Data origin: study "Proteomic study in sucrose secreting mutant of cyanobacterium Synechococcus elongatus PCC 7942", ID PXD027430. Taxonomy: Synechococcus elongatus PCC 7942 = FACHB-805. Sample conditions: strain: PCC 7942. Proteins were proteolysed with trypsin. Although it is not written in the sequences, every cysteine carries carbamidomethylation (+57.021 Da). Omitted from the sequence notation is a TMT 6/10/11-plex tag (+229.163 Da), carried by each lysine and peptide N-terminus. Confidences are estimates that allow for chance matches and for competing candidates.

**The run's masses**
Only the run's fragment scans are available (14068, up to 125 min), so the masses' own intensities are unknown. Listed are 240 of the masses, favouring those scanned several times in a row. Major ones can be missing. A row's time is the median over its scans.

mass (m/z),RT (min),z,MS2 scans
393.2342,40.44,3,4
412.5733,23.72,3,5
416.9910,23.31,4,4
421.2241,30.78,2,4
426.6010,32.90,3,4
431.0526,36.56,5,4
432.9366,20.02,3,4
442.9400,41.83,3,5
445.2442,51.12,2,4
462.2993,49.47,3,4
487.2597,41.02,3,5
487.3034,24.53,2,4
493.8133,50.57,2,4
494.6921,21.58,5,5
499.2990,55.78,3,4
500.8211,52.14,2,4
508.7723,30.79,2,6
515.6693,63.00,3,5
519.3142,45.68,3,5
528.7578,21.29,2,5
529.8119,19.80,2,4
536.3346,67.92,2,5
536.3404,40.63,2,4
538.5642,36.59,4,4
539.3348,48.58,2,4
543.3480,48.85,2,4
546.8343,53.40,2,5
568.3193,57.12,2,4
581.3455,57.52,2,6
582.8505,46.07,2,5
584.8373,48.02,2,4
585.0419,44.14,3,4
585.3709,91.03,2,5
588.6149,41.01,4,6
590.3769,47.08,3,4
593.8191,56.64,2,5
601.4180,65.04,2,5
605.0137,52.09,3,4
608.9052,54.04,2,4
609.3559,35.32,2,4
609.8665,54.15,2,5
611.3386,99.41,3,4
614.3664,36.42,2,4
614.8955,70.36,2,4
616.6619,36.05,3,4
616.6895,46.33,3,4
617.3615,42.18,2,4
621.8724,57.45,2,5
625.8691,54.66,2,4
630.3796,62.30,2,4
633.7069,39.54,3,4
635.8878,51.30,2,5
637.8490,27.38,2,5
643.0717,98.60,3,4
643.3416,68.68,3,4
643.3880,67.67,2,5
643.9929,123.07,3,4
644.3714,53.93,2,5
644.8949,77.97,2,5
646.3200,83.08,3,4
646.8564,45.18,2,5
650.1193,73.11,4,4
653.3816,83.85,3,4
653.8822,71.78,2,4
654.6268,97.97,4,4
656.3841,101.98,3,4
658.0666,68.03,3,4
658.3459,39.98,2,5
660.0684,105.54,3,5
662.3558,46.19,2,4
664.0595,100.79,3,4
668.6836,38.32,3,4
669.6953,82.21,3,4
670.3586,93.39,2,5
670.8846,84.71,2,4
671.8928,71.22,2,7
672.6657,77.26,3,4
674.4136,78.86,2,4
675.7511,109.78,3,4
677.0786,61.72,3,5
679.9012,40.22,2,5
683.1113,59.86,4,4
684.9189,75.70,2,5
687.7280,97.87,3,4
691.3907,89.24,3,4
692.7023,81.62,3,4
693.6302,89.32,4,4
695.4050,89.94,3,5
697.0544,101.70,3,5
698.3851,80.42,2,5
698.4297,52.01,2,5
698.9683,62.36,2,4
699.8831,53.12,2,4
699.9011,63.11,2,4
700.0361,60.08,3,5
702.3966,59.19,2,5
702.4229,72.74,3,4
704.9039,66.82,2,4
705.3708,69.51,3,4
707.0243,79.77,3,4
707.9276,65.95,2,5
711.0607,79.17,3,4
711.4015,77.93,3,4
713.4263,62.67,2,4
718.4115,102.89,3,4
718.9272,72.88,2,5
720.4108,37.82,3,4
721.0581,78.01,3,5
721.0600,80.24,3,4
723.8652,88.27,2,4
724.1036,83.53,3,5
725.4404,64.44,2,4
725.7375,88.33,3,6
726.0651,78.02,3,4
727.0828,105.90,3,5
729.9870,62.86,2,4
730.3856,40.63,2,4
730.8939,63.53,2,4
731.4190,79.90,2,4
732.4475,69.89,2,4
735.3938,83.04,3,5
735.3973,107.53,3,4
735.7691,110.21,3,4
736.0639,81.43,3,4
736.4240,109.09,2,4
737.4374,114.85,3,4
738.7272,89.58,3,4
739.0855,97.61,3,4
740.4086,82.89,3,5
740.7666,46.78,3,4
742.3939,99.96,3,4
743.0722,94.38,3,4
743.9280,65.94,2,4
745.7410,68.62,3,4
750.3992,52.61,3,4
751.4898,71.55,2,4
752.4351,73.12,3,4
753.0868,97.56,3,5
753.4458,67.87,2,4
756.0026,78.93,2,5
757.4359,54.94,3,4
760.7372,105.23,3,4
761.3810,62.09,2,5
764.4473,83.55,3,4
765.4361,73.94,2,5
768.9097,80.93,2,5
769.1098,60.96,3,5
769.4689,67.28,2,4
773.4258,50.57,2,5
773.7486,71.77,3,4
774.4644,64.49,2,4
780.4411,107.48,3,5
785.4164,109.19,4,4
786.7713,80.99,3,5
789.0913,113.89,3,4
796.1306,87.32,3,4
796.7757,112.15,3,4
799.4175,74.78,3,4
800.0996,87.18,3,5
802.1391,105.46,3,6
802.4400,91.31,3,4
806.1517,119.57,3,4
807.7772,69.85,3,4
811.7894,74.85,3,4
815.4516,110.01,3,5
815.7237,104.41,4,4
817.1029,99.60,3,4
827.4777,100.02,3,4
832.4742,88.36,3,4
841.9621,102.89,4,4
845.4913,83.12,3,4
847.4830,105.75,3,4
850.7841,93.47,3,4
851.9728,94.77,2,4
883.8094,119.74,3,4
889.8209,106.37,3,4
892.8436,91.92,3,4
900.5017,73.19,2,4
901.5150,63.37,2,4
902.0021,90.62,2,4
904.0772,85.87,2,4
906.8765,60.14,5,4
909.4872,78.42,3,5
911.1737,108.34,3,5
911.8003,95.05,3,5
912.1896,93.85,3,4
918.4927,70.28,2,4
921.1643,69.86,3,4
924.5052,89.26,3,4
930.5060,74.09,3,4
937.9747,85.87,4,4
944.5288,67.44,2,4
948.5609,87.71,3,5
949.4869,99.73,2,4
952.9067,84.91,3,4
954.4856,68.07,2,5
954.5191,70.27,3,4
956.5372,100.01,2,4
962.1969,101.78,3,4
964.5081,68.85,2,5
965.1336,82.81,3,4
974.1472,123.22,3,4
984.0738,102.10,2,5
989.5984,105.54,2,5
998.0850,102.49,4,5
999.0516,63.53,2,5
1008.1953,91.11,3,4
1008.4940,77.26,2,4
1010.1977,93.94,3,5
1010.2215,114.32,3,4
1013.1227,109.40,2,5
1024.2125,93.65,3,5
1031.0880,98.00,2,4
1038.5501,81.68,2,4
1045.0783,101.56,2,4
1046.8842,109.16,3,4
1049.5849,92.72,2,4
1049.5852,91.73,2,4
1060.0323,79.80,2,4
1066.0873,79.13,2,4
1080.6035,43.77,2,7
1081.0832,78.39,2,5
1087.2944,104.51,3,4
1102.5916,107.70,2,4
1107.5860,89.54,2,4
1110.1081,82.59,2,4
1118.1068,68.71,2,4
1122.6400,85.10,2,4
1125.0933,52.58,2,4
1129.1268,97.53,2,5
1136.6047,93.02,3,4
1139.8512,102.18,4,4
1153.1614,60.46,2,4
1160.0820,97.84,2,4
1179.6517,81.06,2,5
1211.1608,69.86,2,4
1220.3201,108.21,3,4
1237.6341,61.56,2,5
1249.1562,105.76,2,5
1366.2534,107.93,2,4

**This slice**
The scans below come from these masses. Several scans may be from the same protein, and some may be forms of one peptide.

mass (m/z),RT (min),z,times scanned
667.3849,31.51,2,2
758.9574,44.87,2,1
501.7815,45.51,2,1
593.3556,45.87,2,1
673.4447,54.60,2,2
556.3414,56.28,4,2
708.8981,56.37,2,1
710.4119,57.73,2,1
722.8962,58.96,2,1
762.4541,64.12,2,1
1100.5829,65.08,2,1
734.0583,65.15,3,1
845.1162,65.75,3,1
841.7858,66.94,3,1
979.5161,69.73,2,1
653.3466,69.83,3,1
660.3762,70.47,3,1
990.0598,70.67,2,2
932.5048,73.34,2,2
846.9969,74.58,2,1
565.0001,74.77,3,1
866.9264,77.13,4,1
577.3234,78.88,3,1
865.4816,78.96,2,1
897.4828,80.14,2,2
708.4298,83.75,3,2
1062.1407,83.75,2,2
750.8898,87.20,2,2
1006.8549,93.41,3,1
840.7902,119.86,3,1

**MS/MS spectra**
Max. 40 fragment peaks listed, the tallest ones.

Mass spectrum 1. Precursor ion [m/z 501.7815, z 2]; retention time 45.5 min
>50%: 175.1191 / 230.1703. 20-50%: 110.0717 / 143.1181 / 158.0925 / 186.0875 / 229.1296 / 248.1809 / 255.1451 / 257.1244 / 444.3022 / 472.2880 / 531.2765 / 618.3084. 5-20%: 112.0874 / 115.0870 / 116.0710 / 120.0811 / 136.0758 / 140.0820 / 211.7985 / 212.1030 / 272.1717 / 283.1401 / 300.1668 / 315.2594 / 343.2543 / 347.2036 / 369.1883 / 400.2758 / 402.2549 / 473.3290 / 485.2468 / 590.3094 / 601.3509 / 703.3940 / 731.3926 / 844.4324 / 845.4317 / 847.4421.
Leading candidate: no confident match

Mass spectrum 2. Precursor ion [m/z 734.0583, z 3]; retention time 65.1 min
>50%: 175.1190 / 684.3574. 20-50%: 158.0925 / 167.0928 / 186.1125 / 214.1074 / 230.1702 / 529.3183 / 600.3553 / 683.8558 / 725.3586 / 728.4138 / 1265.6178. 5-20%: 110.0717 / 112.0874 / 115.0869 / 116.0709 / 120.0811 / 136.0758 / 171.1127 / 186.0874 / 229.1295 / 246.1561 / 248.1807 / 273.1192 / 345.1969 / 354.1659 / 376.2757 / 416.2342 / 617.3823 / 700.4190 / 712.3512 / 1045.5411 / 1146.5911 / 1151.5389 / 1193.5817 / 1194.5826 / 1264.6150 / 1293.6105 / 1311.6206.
Leading candidate: DALAQPTQTGNTWEVALR (probable, 90%)
Protein: Protein translocase subunit SecD (secD, Q31RZ5)
Marked peaks: y1 = 175.1190 | y9 = 1045.5411 | y10 = 1146.5911 | b1 = 345.1969 | b2 = 416.2342 | b3 = 529.3183 | b4 = 600.3553 | b5 = 728.4138 | y1-NH3 = 158.0925 | a5 = 700.4190 | int(TGN) = 273.1192 | imm. R-NH3 = 112.0874 | intact tag = 230.1702

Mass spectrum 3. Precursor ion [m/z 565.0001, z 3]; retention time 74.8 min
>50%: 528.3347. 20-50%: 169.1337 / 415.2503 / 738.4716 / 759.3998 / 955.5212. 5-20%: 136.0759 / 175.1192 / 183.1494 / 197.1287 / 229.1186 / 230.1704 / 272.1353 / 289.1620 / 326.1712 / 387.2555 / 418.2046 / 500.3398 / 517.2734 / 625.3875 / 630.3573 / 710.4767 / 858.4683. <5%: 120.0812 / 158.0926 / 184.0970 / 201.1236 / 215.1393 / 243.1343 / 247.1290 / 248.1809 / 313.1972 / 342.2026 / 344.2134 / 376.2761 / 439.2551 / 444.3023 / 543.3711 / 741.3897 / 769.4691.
Leading candidate: GGALPLPVEIVENR (secure, 99%)
Protein: Protein translocase subunit SecD (secD, Q31RZ5)
Marked peaks: y1 = 175.1192 | y2 = 289.1620 | y3 = 418.2046 | y4 = 517.2734 | y5 = 630.3573 | y6 = 759.3998 | y7 = 858.4683 | y8 = 955.5212 | b2 = 344.2134 | b3 = 415.2503 | b4 = 528.3347 | b5 = 625.3875 | b6 = 738.4716 | y1-NH3 = 158.0926 | y2-NH3 = 272.1353 | y6-H2O = 741.3897 | a3 = 387.2555 | a4 = 500.3398 | a6 = 710.4767 | int(PV-CO) = 169.1337 | int(PV) = 197.1287 | int(VE-CO) = 201.1236 | int(EI-CO) = 215.1393 | int(VE) = 229.1186 | int(EI) = 243.1343 | int(PVE) = 326.1712 | int(VEI) = 342.2026 | int(LPVE) = 439.2551 | intact tag = 230.1704

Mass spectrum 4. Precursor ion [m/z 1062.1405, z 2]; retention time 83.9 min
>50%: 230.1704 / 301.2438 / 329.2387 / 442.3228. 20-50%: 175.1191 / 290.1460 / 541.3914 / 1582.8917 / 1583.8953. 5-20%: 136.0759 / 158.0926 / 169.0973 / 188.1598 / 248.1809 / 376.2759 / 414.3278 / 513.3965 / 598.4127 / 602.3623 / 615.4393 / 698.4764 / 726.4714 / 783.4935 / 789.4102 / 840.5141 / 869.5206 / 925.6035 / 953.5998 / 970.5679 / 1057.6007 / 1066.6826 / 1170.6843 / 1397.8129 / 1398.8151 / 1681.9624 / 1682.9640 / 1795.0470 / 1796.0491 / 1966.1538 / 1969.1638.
Leading candidate: VLVGQGGILSTPAVSNLIR (secure, 99%)
Protein: phosphoglucomutase (alpha-D-glucose-1,6-bisphosphate-dependent) (Synpcc7942_0156, Q31RY1)
Marked peaks: y1 = 175.1191 | y5 = 602.3623 | y8 = 869.5206 | y9 = 970.5679 | y10 = 1057.6007 | y11 = 1170.6843 | y14 = 1397.8129 | y16 = 1582.8917 | y17 = 1681.9624 | y18 = 1795.0470 | b1 = 329.2387 | b2 = 442.3228 | b3 = 541.3914 | b4 = 598.4127 | b5 = 726.4714 | b6 = 783.4935 | b7 = 840.5141 | b8 = 953.5998 | b9 = 1066.6826 | y1-NH3 = 158.0926 | a1 = 301.2438 | a2 = 414.3278 | a3 = 513.3965 | a5 = 698.4764 | a8 = 925.6035 | int(PA) = 169.0973 | intact tag = 230.1704 | y14 isotope = 1398.8151 | y16 isotope = 1583.8953 | y17 isotope = 1682.9640

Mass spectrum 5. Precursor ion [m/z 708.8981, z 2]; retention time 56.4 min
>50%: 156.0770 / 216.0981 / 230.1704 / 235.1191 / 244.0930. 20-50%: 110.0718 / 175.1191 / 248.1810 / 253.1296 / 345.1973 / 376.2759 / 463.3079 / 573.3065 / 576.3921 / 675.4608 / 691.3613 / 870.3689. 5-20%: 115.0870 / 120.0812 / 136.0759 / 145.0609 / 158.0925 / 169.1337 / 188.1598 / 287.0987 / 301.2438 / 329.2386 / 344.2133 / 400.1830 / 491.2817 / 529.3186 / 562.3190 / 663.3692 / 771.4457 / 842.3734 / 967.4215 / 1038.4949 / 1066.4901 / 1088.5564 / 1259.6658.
Leading candidate: VAELEQTLER (probable, 90%)
Protein: Protein translocase subunit SecD (secD, Q31RZ5)
Marked peaks: y1 = 175.1191 | y9 = 1088.5564 | b1 = 329.2386 | b3 = 529.3186 | b5 = 771.4457 | y1-NH3 = 158.0925 | a1 = 301.2438 | intact tag = 230.1704

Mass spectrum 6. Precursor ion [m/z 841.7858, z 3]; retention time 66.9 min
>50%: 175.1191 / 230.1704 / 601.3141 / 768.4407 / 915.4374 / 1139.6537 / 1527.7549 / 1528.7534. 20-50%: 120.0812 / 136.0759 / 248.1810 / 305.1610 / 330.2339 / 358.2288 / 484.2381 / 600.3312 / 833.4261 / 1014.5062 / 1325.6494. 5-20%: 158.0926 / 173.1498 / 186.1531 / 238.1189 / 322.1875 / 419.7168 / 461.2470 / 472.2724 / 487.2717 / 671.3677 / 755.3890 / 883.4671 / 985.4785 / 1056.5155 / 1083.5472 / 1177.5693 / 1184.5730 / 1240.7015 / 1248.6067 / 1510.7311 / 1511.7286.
Leading candidate: EQNPGTEAQVTPLQQLVSQAR (secure, 98%)
Protein: Protein translocase subunit SecD (secD, Q31RZ5)
Marked peaks: y1 = 175.1191 | y4 = 461.2470 | y10 = 1139.6537 | y11 = 1240.7015 | b2 = 487.2717 | b3 = 601.3141 | b5 = 755.3890 | b7 = 985.4785 | b8 = 1056.5155 | b9 = 1184.5730 | y1-NH3 = 158.0926 | intact tag = 230.1704

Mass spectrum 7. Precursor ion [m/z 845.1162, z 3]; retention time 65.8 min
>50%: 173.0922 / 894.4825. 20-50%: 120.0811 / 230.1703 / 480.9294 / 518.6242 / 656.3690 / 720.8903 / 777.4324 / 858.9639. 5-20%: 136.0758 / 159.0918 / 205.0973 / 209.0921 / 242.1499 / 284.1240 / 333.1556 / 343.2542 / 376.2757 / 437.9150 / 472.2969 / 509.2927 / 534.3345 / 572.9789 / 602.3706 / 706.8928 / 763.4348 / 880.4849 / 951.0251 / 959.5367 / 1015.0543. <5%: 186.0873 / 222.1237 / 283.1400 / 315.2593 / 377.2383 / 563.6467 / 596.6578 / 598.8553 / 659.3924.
Leading candidate: IETHKEDELYALQFGQPG (secure, 99%)
Protein: Ferredoxin-2 (petF2, P08451)
Marked peaks: y2 = 173.0922 | b1 = 343.2542 | b2 = 472.2969 | b5++ = 534.3345 | b6++ = 598.8553 | b7++ = 656.3690 | b8++ = 720.8903 | b9++ = 777.4324 | b10++ = 858.9639 | b11++ = 894.4825 | b12++ = 951.0251 | b13++ = 1015.0543 | y3-H2O = 283.1400 | y3-NH3 = 284.1240 | a1 = 315.2593 | int(GQ) = 186.0873 | int(FG) = 205.0973 | int(LQ) = 242.1499 | int(QFG) = 333.1556 | imm. F = 120.0811 | imm. Y = 136.0758 | intact tag = 230.1703

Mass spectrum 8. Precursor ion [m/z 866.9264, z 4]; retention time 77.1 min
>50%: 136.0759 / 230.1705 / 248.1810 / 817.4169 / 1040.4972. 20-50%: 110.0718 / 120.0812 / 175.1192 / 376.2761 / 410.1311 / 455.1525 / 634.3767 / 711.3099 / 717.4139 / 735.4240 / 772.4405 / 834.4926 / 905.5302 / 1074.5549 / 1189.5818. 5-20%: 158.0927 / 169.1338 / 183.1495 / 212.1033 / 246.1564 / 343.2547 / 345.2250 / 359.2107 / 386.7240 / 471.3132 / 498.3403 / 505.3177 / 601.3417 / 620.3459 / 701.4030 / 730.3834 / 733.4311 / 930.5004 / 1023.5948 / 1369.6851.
Leading candidate: LGAYTVAYADDFRYEDPVDGSISEQQGIR (secure, 99%)
Protein: phosphoglucomutase (alpha-D-glucose-1,6-bisphosphate-dependent) (Synpcc7942_0156, Q31RY1)
Marked peaks: y1 = 175.1192 | y3 = 345.2250 | y5 = 601.3417 | y6 = 730.3834 | y7 = 817.4169 | y8 = 930.5004 | y10 = 1074.5549 | y11 = 1189.5818 | b1 = 343.2547 | b3 = 471.3132 | b4 = 634.3767 | b5 = 735.4240 | b6 = 834.4926 | b7 = 905.5302 | b11 = 1369.6851 | b16++ = 1040.4972 | y1-NH3 = 158.0927 | b5-H2O = 717.4139 | imm. F = 120.0812 | imm. Y = 136.0759 | intact tag = 230.1705

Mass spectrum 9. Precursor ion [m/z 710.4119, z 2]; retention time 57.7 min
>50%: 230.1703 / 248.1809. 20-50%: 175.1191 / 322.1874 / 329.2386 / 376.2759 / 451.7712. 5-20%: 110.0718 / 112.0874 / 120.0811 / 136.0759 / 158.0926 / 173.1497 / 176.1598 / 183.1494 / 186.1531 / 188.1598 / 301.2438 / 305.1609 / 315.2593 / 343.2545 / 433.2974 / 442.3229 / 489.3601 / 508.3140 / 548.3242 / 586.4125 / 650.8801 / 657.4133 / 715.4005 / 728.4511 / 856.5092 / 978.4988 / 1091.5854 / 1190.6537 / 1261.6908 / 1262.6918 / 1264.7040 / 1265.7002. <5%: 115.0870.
Leading candidate: VLGGTAQLEFR (secure, 99%)
Protein: Protein translocase subunit SecD (secD, Q31RZ5)
Marked peaks: y1 = 175.1191 | y2 = 322.1874 | y9 = 978.4988 | y10 = 1091.5854 | b1 = 329.2386 | b2 = 442.3229 | b5 = 657.4133 | b6 = 728.4511 | b7 = 856.5092 | y1-NH3 = 158.0926 | y2-NH3 = 305.1609 | a1 = 301.2438 | imm. R-NH3 = 112.0874 | imm. F = 120.0811 | intact tag = 230.1703

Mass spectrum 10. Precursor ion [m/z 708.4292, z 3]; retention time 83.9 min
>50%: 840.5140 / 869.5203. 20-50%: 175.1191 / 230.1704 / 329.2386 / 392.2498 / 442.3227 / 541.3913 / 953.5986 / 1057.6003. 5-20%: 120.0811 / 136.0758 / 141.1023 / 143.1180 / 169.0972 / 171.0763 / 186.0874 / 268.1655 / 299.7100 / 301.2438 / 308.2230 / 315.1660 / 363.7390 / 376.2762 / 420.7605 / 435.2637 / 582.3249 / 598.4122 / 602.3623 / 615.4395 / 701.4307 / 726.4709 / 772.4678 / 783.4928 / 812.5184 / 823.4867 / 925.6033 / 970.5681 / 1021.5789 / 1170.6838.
Same neutral mass as scan 4, in a different charge state and at about the same time. Shared peaks include that scan's b7, b8, y1, y5, y8, y9, y10 and y11.
Leading candidate: VLVGQGGILSTPAVSNLIR (secure, 99%)
Protein: phosphoglucomutase (alpha-D-glucose-1,6-bisphosphate-dependent) (Synpcc7942_0156, Q31RY1)
Marked peaks: y1 = 175.1191 | y5 = 602.3623 | y6 = 701.4307 | y7 = 772.4678 | y8 = 869.5203 | y8++ = 435.2637 | y9 = 970.5681 | y10 = 1057.6003 | y11 = 1170.6838 | b1 = 329.2386 | b2 = 442.3227 | b3 = 541.3913 | b4 = 598.4122 | b5 = 726.4709 | b6 = 783.4928 | b7 = 840.5140 | b8 = 953.5986 | b7-NH3 = 823.4867 | a1 = 301.2438 | a7 = 812.5184 | a8 = 925.6033 | int(PA-CO) = 141.1023 | int(PA) = 169.0972 | int(GQ) = 186.0874 | int(PAV) = 268.1655 | int(SNL) = 315.1660 | int(PAVSNL) = 582.3249 | intact tag = 230.1704

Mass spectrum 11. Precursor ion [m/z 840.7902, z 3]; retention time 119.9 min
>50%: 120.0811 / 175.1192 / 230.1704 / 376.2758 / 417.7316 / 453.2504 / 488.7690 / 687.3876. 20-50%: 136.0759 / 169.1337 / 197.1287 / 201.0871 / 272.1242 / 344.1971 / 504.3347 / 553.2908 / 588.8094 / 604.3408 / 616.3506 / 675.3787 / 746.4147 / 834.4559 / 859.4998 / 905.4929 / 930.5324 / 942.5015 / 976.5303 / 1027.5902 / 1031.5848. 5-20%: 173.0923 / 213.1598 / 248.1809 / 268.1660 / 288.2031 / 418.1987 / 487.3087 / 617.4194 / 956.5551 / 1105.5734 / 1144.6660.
Leading candidate: DSLAAFAAEAEALTAIAASQTIR (secure, 99%)
Protein: Fructosamine kinase family protein (Synpcc7942_1985, Q31LQ4)
Marked peaks: y1 = 175.1192 | y2 = 288.2031 | y5 = 604.3408 | y6 = 675.3787 | y7 = 746.4147 | y8 = 859.4998 | y9 = 930.5324 | y10 = 1031.5848 | y11 = 1144.6660 | b4 = 616.3506 | b5 = 687.3876 | b6 = 834.4559 | b7 = 905.4929 | b8 = 976.5303 | b9 = 1105.5734 | int(TA) = 173.0923 | int(AE) = 201.0871 | int(AAE) = 272.1242 | imm. F = 120.0811 | intact tag = 230.1704

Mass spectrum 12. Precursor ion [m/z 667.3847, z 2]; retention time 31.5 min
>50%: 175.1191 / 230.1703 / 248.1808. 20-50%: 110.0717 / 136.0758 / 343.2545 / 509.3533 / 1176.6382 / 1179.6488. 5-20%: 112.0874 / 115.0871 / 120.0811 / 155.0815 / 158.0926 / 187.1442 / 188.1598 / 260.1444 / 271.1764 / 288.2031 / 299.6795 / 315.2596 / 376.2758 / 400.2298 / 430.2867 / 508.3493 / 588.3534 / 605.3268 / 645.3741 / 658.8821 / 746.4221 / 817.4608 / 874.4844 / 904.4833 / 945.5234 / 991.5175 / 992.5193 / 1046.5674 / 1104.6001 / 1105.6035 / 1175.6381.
Leading candidate: LSGTGTAGATLR (secure, 99%)
Protein: phosphoglucomutase (alpha-D-glucose-1,6-bisphosphate-dependent) (Synpcc7942_0156, Q31RY1)
Marked peaks: y1 = 175.1191 | y2 = 288.2031 | y10 = 904.4833 | y11 = 991.5175 | b1 = 343.2545 | b2 = 430.2867 | b4 = 588.3534 | b5 = 645.3741 | b6 = 746.4221 | b7 = 817.4608 | b8 = 874.4844 | b9 = 945.5234 | b10 = 1046.5674 | y1-NH3 = 158.0926 | y2-NH3 = 271.1764 | a1 = 315.2596 | imm. R-NH3 = 112.0874 | intact tag = 230.1703 | y11 isotope = 992.5193

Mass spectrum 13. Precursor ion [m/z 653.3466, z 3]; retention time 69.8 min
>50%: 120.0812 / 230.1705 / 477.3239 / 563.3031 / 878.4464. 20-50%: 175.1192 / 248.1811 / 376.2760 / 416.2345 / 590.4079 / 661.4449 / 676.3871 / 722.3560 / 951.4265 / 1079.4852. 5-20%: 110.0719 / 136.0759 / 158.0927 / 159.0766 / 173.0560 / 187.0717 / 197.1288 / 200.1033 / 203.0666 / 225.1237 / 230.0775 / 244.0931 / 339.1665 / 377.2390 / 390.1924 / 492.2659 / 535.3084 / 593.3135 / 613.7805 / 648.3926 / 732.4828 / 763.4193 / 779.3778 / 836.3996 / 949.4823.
Leading candidate: FDTEGGDQFAALTK (secure, 99%)
Protein: Protein translocase subunit SecD (secD, Q31RZ5)
Marked peaks: y1 = 376.2760 | y2 = 477.3239 | y3 = 590.4079 | y4 = 661.4449 | y5 = 732.4828 | b1 = 377.2390 | b2 = 492.2659 | b3 = 593.3135 | b4 = 722.3560 | b5 = 779.3778 | b6 = 836.3996 | b7 = 951.4265 | b8 = 1079.4852 | int(EG-CO) = 159.0766 | int(GD) = 173.0560 | int(EG) = 187.0717 | int(GGD) = 230.0775 | int(DQ) = 244.0931 | imm. F = 120.0812 | intact tag = 230.1705

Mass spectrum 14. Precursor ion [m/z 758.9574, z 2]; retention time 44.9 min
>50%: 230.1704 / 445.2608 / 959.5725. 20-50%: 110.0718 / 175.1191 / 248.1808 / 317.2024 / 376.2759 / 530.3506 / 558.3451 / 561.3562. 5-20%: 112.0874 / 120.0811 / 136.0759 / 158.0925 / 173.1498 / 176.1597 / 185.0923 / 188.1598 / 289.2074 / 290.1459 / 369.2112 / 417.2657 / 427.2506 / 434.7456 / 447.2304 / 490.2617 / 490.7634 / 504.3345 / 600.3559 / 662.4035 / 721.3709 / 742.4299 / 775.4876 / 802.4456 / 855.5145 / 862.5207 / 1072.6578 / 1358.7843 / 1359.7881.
Leading candidate: SQLPSLTGQK (secure, 99%)
Protein: phosphoglucomutase (alpha-D-glucose-1,6-bisphosphate-dependent) (Synpcc7942_0156, Q31RY1)
Marked peaks: y1 = 376.2759 | y2 = 504.3345 | y3 = 561.3562 | y4 = 662.4035 | y5 = 775.4876 | y6 = 862.5207 | y7 = 959.5725 | y8 = 1072.6578 | b1 = 317.2024 | b2 = 445.2608 | b3 = 558.3451 | b5 = 742.4299 | b6 = 855.5145 | b2-H2O = 427.2506 | a1 = 289.2074 | a2 = 417.2657 | a3 = 530.3506 | int(PS) = 185.0923 | intact tag = 230.1704

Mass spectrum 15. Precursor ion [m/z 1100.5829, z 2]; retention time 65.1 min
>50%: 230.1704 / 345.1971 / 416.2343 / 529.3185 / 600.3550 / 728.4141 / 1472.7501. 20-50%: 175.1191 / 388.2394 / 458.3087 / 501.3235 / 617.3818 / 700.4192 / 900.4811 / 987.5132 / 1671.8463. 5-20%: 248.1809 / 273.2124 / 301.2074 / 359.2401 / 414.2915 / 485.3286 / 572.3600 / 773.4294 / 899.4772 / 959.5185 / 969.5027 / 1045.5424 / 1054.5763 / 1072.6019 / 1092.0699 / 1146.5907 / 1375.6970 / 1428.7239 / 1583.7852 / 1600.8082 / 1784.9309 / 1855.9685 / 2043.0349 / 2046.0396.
The same neutral mass as scan 2, in a different charge state and at about the same time. Shared peaks include scan 2's b1, b2, b3, b4, b5, y1, y9 and y10.
Leading candidate: DALAQPTQTGNTWEVALR (secure, 99%)
Protein: Protein translocase subunit SecD (secD, Q31RZ5)
Marked peaks: y1 = 175.1191 | y3 = 359.2401 | y4 = 458.3087 | y6 = 773.4294 | y9 = 1045.5424 | y10 = 1146.5907 | y12 = 1375.6970 | y13 = 1472.7501 | y14 = 1600.8082 | y15 = 1671.8463 | y16 = 1784.9309 | y17 = 1855.9685 | b1 = 345.1971 | b2 = 416.2343 | b3 = 529.3185 | b4 = 600.3550 | b5 = 728.4141 | b8 = 1054.5763 | y14-NH3 = 1583.7852 | a2 = 388.2394 | a3 = 501.3235 | a4 = 572.3600 | a5 = 700.4192 | precursor-NH3++ = 1092.0699 | intact tag = 230.1704

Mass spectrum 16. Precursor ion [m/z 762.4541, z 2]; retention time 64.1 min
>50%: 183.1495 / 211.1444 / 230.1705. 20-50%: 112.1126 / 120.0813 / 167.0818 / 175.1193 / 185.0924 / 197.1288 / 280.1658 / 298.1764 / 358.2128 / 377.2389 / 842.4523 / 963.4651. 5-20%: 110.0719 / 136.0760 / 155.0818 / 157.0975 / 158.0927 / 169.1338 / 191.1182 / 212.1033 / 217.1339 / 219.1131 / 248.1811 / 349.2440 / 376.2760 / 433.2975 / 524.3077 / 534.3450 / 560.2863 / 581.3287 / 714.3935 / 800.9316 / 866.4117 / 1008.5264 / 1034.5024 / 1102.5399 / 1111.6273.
Leading candidate: FFGPAQITGK (secure, 99%)
Protein: Protein translocase subunit SecD (secD, Q31RZ5)
Marked peaks: y1 = 376.2760 | y2 = 433.2975 | y3 = 534.3450 | b1 = 377.2389 | b2 = 524.3077 | b3 = 581.3287 | a1 = 349.2440 | imm. F = 120.0813 | intact tag = 230.1705

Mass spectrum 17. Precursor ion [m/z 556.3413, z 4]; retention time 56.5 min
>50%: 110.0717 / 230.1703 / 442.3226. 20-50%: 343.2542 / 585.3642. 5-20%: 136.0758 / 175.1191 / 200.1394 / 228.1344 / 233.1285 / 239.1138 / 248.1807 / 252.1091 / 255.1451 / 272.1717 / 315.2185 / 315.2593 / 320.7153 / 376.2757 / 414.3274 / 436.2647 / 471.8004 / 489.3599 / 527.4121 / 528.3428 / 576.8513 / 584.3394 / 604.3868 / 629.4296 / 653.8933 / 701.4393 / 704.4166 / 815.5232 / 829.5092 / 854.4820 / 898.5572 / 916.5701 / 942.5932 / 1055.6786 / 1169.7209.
Leading candidate: IVLPYTHNLLAEKPR (secure, 99%)
Protein: Oxalate decarboxylase (Synpcc7942_2388, Q31KK1)
Marked peaks: y1 = 175.1191 | y2 = 272.1717 | y3 = 629.4296 | y3++ = 315.2185 | y5 = 829.5092 | y6 = 942.5932 | y6++ = 471.8004 | y7 = 1055.6786 | y7++ = 528.3428 | y8 = 1169.7209 | y8++ = 585.3642 | y9++ = 653.8933 | y9+++ = 436.2647 | y10++ = 704.4166 | b1 = 343.2542 | b2 = 442.3226 | b5 = 815.5232 | b6 = 916.5701 | b8++ = 584.3394 | y2-NH3 = 255.1451 | y8-NH3++ = 576.8513 | b6-H2O = 898.5572 | a1 = 315.2593 | a2 = 414.3274 | a3 = 527.4121 | int(NL-CO) = 200.1394 | int(NL) = 228.1344 | int(TH) = 239.1138 | int(HN) = 252.1091 | imm. H = 110.0717 | imm. Y = 136.0758 | intact tag = 230.1703

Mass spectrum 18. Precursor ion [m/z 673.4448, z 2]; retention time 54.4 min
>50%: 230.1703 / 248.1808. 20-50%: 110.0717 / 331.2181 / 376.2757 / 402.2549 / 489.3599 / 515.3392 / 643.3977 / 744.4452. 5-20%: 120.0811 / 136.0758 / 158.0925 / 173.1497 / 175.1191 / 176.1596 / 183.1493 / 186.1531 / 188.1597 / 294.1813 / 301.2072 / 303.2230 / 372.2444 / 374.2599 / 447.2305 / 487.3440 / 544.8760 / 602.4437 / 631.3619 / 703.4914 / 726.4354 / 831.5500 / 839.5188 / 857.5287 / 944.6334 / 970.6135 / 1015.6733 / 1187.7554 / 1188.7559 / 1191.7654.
Leading candidate: TAIQTILK (secure, 99%)
Protein: phosphoglucomutase (alpha-D-glucose-1,6-bisphosphate-dependent) (Synpcc7942_0156, Q31RY1)
Marked peaks: y1 = 376.2757 | y2 = 489.3599 | y3 = 602.4437 | y4 = 703.4914 | y5 = 831.5500 | y6 = 944.6334 | y7 = 1015.6733 | b1 = 331.2181 | b2 = 402.2549 | b3 = 515.3392 | b4 = 643.3977 | b5 = 744.4452 | b6 = 857.5287 | b7 = 970.6135 | b5-H2O = 726.4354 | b6-H2O = 839.5188 | a1 = 303.2230 | a2 = 374.2599 | a3 = 487.3440 | intact tag = 230.1703

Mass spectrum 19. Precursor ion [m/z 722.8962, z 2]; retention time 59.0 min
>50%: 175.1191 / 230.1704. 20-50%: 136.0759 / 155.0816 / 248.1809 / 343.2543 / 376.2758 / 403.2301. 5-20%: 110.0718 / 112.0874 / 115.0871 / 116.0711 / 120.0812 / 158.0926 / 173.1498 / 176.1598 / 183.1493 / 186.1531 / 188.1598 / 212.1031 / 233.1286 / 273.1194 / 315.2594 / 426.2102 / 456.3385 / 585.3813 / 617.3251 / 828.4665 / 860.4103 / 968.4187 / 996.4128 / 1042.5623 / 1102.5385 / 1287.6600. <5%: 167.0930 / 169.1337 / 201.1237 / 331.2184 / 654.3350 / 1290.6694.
Leading candidate: ILEAGDVDLDR (secure, 99%)
Protein: phosphoglucomutase (alpha-D-glucose-1,6-bisphosphate-dependent) (Synpcc7942_0156, Q31RY1)
Marked peaks: y1 = 175.1191 | y3 = 403.2301 | y5 = 617.3251 | y8 = 860.4103 | y10 = 1102.5385 | b1 = 343.2543 | b2 = 456.3385 | b3 = 585.3813 | b6 = 828.4665 | b8 = 1042.5623 | y1-NH3 = 158.0926 | y2-NH3 = 273.1194 | a1 = 315.2594 | imm. R-NH3 = 112.0874 | intact tag = 230.1704

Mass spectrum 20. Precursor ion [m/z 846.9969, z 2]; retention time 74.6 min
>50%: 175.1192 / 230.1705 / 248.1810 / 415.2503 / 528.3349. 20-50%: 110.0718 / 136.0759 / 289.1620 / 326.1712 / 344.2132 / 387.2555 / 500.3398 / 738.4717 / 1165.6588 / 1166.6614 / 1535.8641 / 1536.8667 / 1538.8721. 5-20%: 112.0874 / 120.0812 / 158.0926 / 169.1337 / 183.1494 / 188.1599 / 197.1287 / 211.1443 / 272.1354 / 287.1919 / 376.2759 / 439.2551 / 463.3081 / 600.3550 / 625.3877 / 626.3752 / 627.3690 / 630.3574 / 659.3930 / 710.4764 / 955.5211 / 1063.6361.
The same neutral mass as scan 3, in a different charge state and at about the same time. Shared peaks include that scan's b3, b4, b5, b6, y1, y2, y5 and y8.
Leading candidate: GGALPLPVEIVENR (secure, 99%)
Protein: Protein translocase subunit SecD (secD, Q31RZ5)
Marked peaks: y1 = 175.1192 | y2 = 289.1620 | y5 = 630.3574 | y8 = 955.5211 | y10 = 1165.6588 | b1 = 287.1919 | b2 = 344.2132 | b3 = 415.2503 | b4 = 528.3349 | b5 = 625.3877 | b6 = 738.4717 | b9 = 1063.6361 | y1-NH3 = 158.0926 | y2-NH3 = 272.1354 | a3 = 387.2555 | a4 = 500.3398 | a6 = 710.4764 | int(PV-CO) = 169.1337 | int(LP-CO) = 183.1494 | int(PV) = 197.1287 | int(LP) = 211.1443 | int(PVE) = 326.1712 | int(LPVE) = 439.2551 | imm. R-NH3 = 112.0874 | intact tag = 230.1705 | y10 isotope = 1166.6614

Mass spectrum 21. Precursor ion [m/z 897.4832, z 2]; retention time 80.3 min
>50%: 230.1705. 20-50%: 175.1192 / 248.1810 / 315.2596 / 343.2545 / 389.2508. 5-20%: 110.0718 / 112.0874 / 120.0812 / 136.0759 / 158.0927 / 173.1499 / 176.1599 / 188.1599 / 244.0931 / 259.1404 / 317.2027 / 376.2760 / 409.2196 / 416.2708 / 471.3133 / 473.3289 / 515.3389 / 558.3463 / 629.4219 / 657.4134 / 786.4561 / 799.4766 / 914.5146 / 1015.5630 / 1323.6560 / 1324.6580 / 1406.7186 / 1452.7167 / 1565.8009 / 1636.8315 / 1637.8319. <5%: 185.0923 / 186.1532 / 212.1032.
Leading candidate: LQSVEQTFQDLTR (secure, 99%)
Protein: Peptide chain release factor 1 (prfA, Q31L36)
Marked peaks: y1 = 175.1192 | y3 = 389.2508 | y11 = 1323.6560 | b1 = 343.2545 | b2 = 471.3133 | b3 = 558.3463 | b4 = 657.4134 | b5 = 786.4561 | b6 = 914.5146 | b7 = 1015.5630 | y1-NH3 = 158.0927 | y2-NH3 = 259.1404 | a1 = 315.2596 | a4 = 629.4219 | int(QD) = 244.0931 | imm. R-NH3 = 112.0874 | imm. F = 120.0812 | intact tag = 230.1705 | y11 isotope = 1324.6580

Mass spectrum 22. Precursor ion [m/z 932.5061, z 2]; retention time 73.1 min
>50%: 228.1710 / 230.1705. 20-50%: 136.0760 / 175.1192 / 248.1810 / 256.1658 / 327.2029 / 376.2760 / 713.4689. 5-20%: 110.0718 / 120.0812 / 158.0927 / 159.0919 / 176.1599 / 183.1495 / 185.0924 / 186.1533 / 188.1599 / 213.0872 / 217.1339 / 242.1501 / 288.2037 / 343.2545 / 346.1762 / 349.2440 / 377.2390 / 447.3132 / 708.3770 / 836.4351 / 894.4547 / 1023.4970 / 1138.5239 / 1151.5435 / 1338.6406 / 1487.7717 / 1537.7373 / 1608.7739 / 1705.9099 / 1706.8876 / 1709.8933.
Leading candidate: FTTEQAEDLAIQLR (probable, 90%)
Protein: Protein translocase subunit SecD (secD, Q31RZ5)
Marked peaks: y1 = 175.1192 | y2 = 288.2037 | y6 = 713.4689 | y13 = 1487.7717 | b1 = 377.2390 | b4 = 708.3770 | b5 = 836.4351 | b8 = 1151.5435 | y1-NH3 = 158.0927 | a1 = 349.2440 | imm. F = 120.0812 | intact tag = 230.1705

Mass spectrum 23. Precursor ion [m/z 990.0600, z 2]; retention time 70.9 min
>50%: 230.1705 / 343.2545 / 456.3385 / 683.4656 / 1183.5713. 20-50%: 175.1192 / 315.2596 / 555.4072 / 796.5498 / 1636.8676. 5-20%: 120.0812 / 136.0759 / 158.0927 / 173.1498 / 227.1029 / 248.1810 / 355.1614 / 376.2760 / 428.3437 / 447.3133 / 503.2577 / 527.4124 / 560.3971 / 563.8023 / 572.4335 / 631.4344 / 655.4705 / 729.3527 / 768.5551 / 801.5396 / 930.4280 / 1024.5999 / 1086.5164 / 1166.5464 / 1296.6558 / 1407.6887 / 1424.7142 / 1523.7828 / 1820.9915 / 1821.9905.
Leading candidate: ILVQLPGVSNPEQAER (secure, 99%)
Protein: Protein translocase subunit SecD (secD, Q31RZ5)
Marked peaks: y1 = 175.1192 | y4 = 503.2577 | y6 = 729.3527 | y8 = 930.4280 | y10 = 1086.5164 | y11 = 1183.5713 | y12 = 1296.6558 | y13 = 1424.7142 | y14 = 1523.7828 | y15 = 1636.8676 | b1 = 343.2545 | b2 = 456.3385 | b3 = 555.4072 | b4 = 683.4656 | b5 = 796.5498 | y1-NH3 = 158.0927 | y11-NH3 = 1166.5464 | y13-NH3 = 1407.6887 | a1 = 315.2596 | a2 = 428.3437 | a3 = 527.4124 | a4 = 655.4705 | a5 = 768.5551 | int(PE) = 227.1029 | int(PEQ) = 355.1614 | intact tag = 230.1705

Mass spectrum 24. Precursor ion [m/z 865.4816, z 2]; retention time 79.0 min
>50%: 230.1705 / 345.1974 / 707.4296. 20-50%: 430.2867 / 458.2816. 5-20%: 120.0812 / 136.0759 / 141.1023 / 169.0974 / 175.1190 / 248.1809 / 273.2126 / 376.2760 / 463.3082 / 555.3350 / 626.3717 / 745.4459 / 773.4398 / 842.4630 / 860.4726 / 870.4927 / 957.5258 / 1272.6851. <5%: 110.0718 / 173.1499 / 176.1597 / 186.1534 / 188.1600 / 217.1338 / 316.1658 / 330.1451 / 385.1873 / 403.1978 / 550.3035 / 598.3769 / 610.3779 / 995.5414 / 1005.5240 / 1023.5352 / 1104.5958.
Leading candidate: DLPAFSYPFSK (secure, 99%)
Protein: Oxalate decarboxylase (Synpcc7942_2388, Q31KK1)
Marked peaks: y1 = 376.2760 | y2 = 463.3082 | y3 = 610.3779 | y4 = 707.4296 | y5 = 870.4927 | y6 = 957.5258 | y7 = 1104.5958 | y9 = 1272.6851 | b1 = 345.1974 | b2 = 458.2816 | b3 = 555.3350 | b4 = 626.3717 | b5 = 773.4398 | b6 = 860.4726 | b7 = 1023.5352 | b6-H2O = 842.4630 | b7-H2O = 1005.5240 | a2 = 430.2867 | a4 = 598.3769 | a5 = 745.4459 | a7 = 995.5414 | int(PA-CO) = 141.1023 | int(PA) = 169.0974 | int(PAF) = 316.1658 | int(PAFS) = 403.1978 | imm. F = 120.0812 | imm. Y = 136.0759 | intact tag = 230.1705

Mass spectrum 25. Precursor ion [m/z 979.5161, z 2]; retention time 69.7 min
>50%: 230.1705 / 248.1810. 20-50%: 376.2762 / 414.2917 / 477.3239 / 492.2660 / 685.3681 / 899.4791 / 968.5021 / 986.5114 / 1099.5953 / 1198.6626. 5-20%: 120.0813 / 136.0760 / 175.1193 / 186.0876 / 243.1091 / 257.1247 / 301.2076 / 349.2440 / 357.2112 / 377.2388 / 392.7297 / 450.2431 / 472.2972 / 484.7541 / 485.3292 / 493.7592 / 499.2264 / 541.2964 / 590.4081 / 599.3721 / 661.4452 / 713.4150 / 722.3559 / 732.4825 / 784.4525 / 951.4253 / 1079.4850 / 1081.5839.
Same neutral mass as scan 13, at another charge and at about the same time. Shared peaks include scan 13's b4, b7, b8, y1, y2, y3, y4 and y5.
Leading candidate: FDTEGGDQFAALTK (secure, 99%)
Protein: Protein translocase subunit SecD (secD, Q31RZ5)
Marked peaks: y1 = 376.2762 | y2 = 477.3239 | y3 = 590.4081 | y4 = 661.4452 | y5 = 732.4825 | b1 = 377.2388 | b2 = 492.2660 | b4 = 722.3559 | b7 = 951.4253 | b8 = 1079.4850 | a1 = 349.2440 | int(AALT) = 357.2112 | imm. F = 120.0813 | intact tag = 230.1705

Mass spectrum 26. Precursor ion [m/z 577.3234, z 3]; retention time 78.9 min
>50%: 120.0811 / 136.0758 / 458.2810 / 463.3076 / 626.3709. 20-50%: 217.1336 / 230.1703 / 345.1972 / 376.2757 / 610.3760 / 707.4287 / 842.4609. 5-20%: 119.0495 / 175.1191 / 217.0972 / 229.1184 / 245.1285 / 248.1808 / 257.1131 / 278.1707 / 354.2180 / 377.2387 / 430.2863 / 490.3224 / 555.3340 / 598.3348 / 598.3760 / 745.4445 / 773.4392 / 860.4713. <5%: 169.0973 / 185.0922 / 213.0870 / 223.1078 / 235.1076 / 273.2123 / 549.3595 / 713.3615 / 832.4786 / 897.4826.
The same neutral mass as scan 24, in a different charge state and at about the same time. Recurring here: scan 24's b3, b4, b5, b6, y1, y2, y3 and y4.
Leading candidate: DLPAFSYPFSK (secure, 99%)
Protein: Oxalate decarboxylase (Synpcc7942_2388, Q31KK1)
Marked peaks: y1 = 376.2757 | y2 = 463.3076 | y3 = 610.3760 | y4 = 707.4287 | y4++ = 354.2180 | b1 = 345.1972 | b2 = 458.2810 | b3 = 555.3340 | b4 = 626.3709 | b5 = 773.4392 | b6 = 860.4713 | b6-H2O = 842.4609 | a2 = 430.2863 | a4 = 598.3760 | a5 = 745.4445 | a6 = 832.4786 | int(PA) = 169.0973 | int(FS-H2O) = 217.0972 | int(PF-CO) = 217.1336 | int(FS) = 235.1076 | int(PF) = 245.1285 | imm. F = 120.0811 | imm. Y = 136.0758 | intact tag = 230.1703

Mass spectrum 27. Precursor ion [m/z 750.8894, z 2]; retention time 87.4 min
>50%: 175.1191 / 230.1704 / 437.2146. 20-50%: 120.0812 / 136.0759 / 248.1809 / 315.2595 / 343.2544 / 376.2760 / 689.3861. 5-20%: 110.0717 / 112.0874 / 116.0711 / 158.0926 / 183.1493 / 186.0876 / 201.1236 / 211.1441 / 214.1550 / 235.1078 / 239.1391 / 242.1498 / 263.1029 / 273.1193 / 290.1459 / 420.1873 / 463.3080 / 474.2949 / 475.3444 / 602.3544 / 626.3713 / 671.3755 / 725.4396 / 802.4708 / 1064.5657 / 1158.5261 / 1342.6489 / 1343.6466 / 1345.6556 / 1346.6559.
Leading candidate: LMQSLFDFDR (secure, 99%)
Protein: phosphoglucomutase (alpha-D-glucose-1,6-bisphosphate-dependent) (Synpcc7942_0156, Q31RY1)
Marked peaks: y1 = 175.1191 | y2 = 290.1459 | y3 = 437.2146 | y9 = 1158.5261 | b1 = 343.2544 | b2 = 474.2949 | b3 = 602.3544 | b4 = 689.3861 | b5 = 802.4708 | b7 = 1064.5657 | y1-NH3 = 158.0926 | y2-NH3 = 273.1193 | y3-NH3 = 420.1873 | b4-H2O = 671.3755 | a1 = 315.2595 | int(SL) = 201.1236 | int(FD-CO) = 235.1078 | int(FD) = 263.1029 | imm. R-NH3 = 112.0874 | imm. F = 120.0812 | intact tag = 230.1704

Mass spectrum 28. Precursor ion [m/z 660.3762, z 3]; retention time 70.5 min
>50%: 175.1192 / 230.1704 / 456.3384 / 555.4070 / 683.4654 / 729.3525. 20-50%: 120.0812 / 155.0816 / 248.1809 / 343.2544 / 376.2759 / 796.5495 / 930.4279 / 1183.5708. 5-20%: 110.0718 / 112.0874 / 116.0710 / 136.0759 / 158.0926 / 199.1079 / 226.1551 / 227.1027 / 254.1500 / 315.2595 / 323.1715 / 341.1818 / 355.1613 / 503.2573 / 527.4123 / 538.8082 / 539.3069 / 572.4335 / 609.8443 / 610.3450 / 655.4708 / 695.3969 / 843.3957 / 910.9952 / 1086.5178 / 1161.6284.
The same neutral mass as scan 23, in a different charge state and at about the same time. Recurring here: scan 23's b4, b5, y1, y4, y6, y8, y10 and y11.
Leading candidate: ILVQLPGVSNPEQAER (secure, 99%)
Protein: Protein translocase subunit SecD (secD, Q31RZ5)
Marked peaks: y1 = 175.1192 | y4 = 503.2573 | y6 = 729.3525 | y7 = 843.3957 | y8 = 930.4279 | y10 = 1086.5178 | y11 = 1183.5708 | b1 = 343.2544 | b2 = 456.3384 | b3 = 555.4070 | b4 = 683.4654 | b5 = 796.5495 | y1-NH3 = 158.0926 | a1 = 315.2595 | a3 = 527.4123 | a4 = 655.4708 | int(PG) = 155.0816 | int(PE-CO) = 199.1079 | int(PE) = 227.1027 | int(PGV) = 254.1500 | int(PGVS) = 341.1818 | int(PEQ) = 355.1613 | imm. R-NH3 = 112.0874 | intact tag = 230.1704

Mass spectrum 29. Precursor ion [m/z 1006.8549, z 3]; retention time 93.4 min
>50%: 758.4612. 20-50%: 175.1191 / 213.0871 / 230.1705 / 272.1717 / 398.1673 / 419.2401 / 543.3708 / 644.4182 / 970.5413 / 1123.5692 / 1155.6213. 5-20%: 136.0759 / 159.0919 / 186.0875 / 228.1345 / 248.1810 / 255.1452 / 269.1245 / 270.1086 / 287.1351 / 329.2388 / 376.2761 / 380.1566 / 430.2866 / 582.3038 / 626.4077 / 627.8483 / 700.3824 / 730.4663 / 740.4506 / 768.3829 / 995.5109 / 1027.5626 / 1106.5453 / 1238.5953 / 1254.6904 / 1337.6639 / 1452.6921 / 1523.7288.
Leading candidate: VTLTNPDGQVQIADVDQGGLWYFPR (secure, 99%)
Protein: Oxalate decarboxylase (Synpcc7942_2388, Q31KK1)
Marked peaks: y1 = 175.1191 | y2 = 272.1717 | y3 = 419.2401 | y4 = 582.3038 | y5 = 768.3829 | y8 = 995.5109 | y9 = 1123.5692 | y10 = 1238.5953 | y11 = 1337.6639 | y12 = 1452.6921 | y13 = 1523.7288 | b1 = 329.2388 | b2 = 430.2866 | b3 = 543.3708 | b4 = 644.4182 | b5 = 758.4612 | b7 = 970.5413 | b8 = 1027.5626 | b9 = 1155.6213 | b10 = 1254.6904 | y2-NH3 = 255.1452 | y9-NH3 = 1106.5453 | b4-H2O = 626.4077 | b5-H2O = 740.4506 | a5 = 730.4663 | int(GQ) = 186.0875 | int(PD) = 213.0871 | int(QV) = 228.1345 | int(PDG) = 270.1086 | int(PDGQ) = 398.1673 | imm. Y = 136.0759 | imm. W = 159.0919 | intact tag = 230.1705

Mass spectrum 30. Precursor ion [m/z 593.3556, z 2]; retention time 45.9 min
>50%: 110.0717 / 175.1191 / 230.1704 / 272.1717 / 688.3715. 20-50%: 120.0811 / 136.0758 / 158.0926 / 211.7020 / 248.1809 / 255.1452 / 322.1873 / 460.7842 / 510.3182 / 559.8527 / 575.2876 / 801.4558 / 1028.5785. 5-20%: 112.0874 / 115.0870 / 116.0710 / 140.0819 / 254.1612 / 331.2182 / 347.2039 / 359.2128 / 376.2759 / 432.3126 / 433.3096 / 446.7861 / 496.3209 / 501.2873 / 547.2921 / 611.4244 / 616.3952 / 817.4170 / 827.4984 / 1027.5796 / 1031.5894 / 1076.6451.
Leading candidate: ESEILIPR (secure, 99%)
Protein: Oxalate decarboxylase (Synpcc7942_2388, Q31KK1)
Marked peaks: y1 = 175.1191 | y2 = 272.1717 | y5 = 611.4244 | y7 = 827.4984 | b1 = 359.2128 | b3 = 575.2876 | b4 = 688.3715 | b5 = 801.4558 | y1-NH3 = 158.0926 | y2-H2O = 254.1612 | y2-NH3 = 255.1452 | a1 = 331.2182 | a3 = 547.2921 | imm. R-NH3 = 112.0874 | intact tag = 230.1704

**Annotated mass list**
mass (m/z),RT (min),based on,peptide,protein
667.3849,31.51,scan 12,LSGTGTAGATLR,"phosphoglucomutase (alpha-D-glucose-1,6-bisphosphate-dependent) (Q31RY1)"
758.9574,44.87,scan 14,SQLPSLTGQK,"phosphoglucomutase (alpha-D-glucose-1,6-bisphosphate-dependent) (Q31RY1)"
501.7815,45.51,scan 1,unknown,-
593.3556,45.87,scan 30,ESEILIPR,Oxalate decarboxylase (Q31KK1)
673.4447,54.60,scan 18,TAIQTILK,"phosphoglucomutase (alpha-D-glucose-1,6-bisphosphate-dependent) (Q31RY1)"
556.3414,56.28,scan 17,IVLPYTHNLLAEKPR,Oxalate decarboxylase (Q31KK1)
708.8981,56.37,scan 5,VAELEQTLER,secD
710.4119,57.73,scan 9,VLGGTAQLEFR,secD
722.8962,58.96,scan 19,ILEAGDVDLDR,"phosphoglucomutase (alpha-D-glucose-1,6-bisphosphate-dependent) (Q31RY1)"
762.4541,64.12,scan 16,FFGPAQITGK,secD
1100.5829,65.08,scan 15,DALAQPTQTGNTWEVALR,secD
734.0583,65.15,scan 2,DALAQPTQTGNTWEVALR,secD
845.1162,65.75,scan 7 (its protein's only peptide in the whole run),IETHKEDELYALQFGQPG,petF2 (rests on one peptide)
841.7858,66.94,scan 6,EQNPGTEAQVTPLQQLVSQAR,secD
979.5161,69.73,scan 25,FDTEGGDQFAALTK,secD
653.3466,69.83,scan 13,FDTEGGDQFAALTK,secD
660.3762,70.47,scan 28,ILVQLPGVSNPEQAER,secD
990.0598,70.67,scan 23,ILVQLPGVSNPEQAER,secD
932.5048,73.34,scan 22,FTTEQAEDLAIQLR,secD
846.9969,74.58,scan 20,GGALPLPVEIVENR,secD
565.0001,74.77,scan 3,GGALPLPVEIVENR,secD
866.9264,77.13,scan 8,LGAYTVAYADDFRYEDPVDGSISEQQGIR,"phosphoglucomutase (alpha-D-glucose-1,6-bisphosphate-dependent) (Q31RY1)"
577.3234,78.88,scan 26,DLPAFSYPFSK,Oxalate decarboxylase (Q31KK1)
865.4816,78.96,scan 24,DLPAFSYPFSK,Oxalate decarboxylase (Q31KK1)
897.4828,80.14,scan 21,LQSVEQTFQDLTR,prfA
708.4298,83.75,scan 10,VLVGQGGILSTPAVSNLIR,"phosphoglucomutase (alpha-D-glucose-1,6-bisphosphate-dependent) (Q31RY1)"
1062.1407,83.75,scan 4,VLVGQGGILSTPAVSNLIR,"phosphoglucomutase (alpha-D-glucose-1,6-bisphosphate-dependent) (Q31RY1)"
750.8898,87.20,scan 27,LMQSLFDFDR,"phosphoglucomutase (alpha-D-glucose-1,6-bisphosphate-dependent) (Q31RY1)"
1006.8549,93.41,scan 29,VTLTNPDGQVQIADVDQGGLWYFPR,Oxalate decarboxylase (Q31KK1)
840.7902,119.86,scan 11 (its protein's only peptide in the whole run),DSLAAFAAEAEALTAIAASQTIR,Fructosamine kinase family protein (Q31LQ4) (rests on one peptide)

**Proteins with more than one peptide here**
- Scans 2, 3, 5, 6, 9, 13, 15, 16, 20, 22, 23, 25 and 28: 9 peptides of Protein translocase subunit SecD (secD, Q31RZ5). These scans cover residues 86-133, 148-157, 165-174, 178-209 and 252-279 of its 464 residues.
- Scans 4, 8, 10, 12, 14, 18, 19 and 27: 7 peptides of phosphoglucomutase (alpha-D-glucose-1,6-bisphosphate-dependent) (Synpcc7942_0156, Q31RY1). These scans cover residues 65-72, 82-100, 155-165, 188-197, 434-472 and 485-496 of its 543 residues.
- Scans 17, 24, 26, 29 and 30: 4 peptides of Oxalate decarboxylase (Synpcc7942_2388, Q31KK1). These scans cover residues 46-56, 115-139, 228-242 and 381-388 of its 389 residues.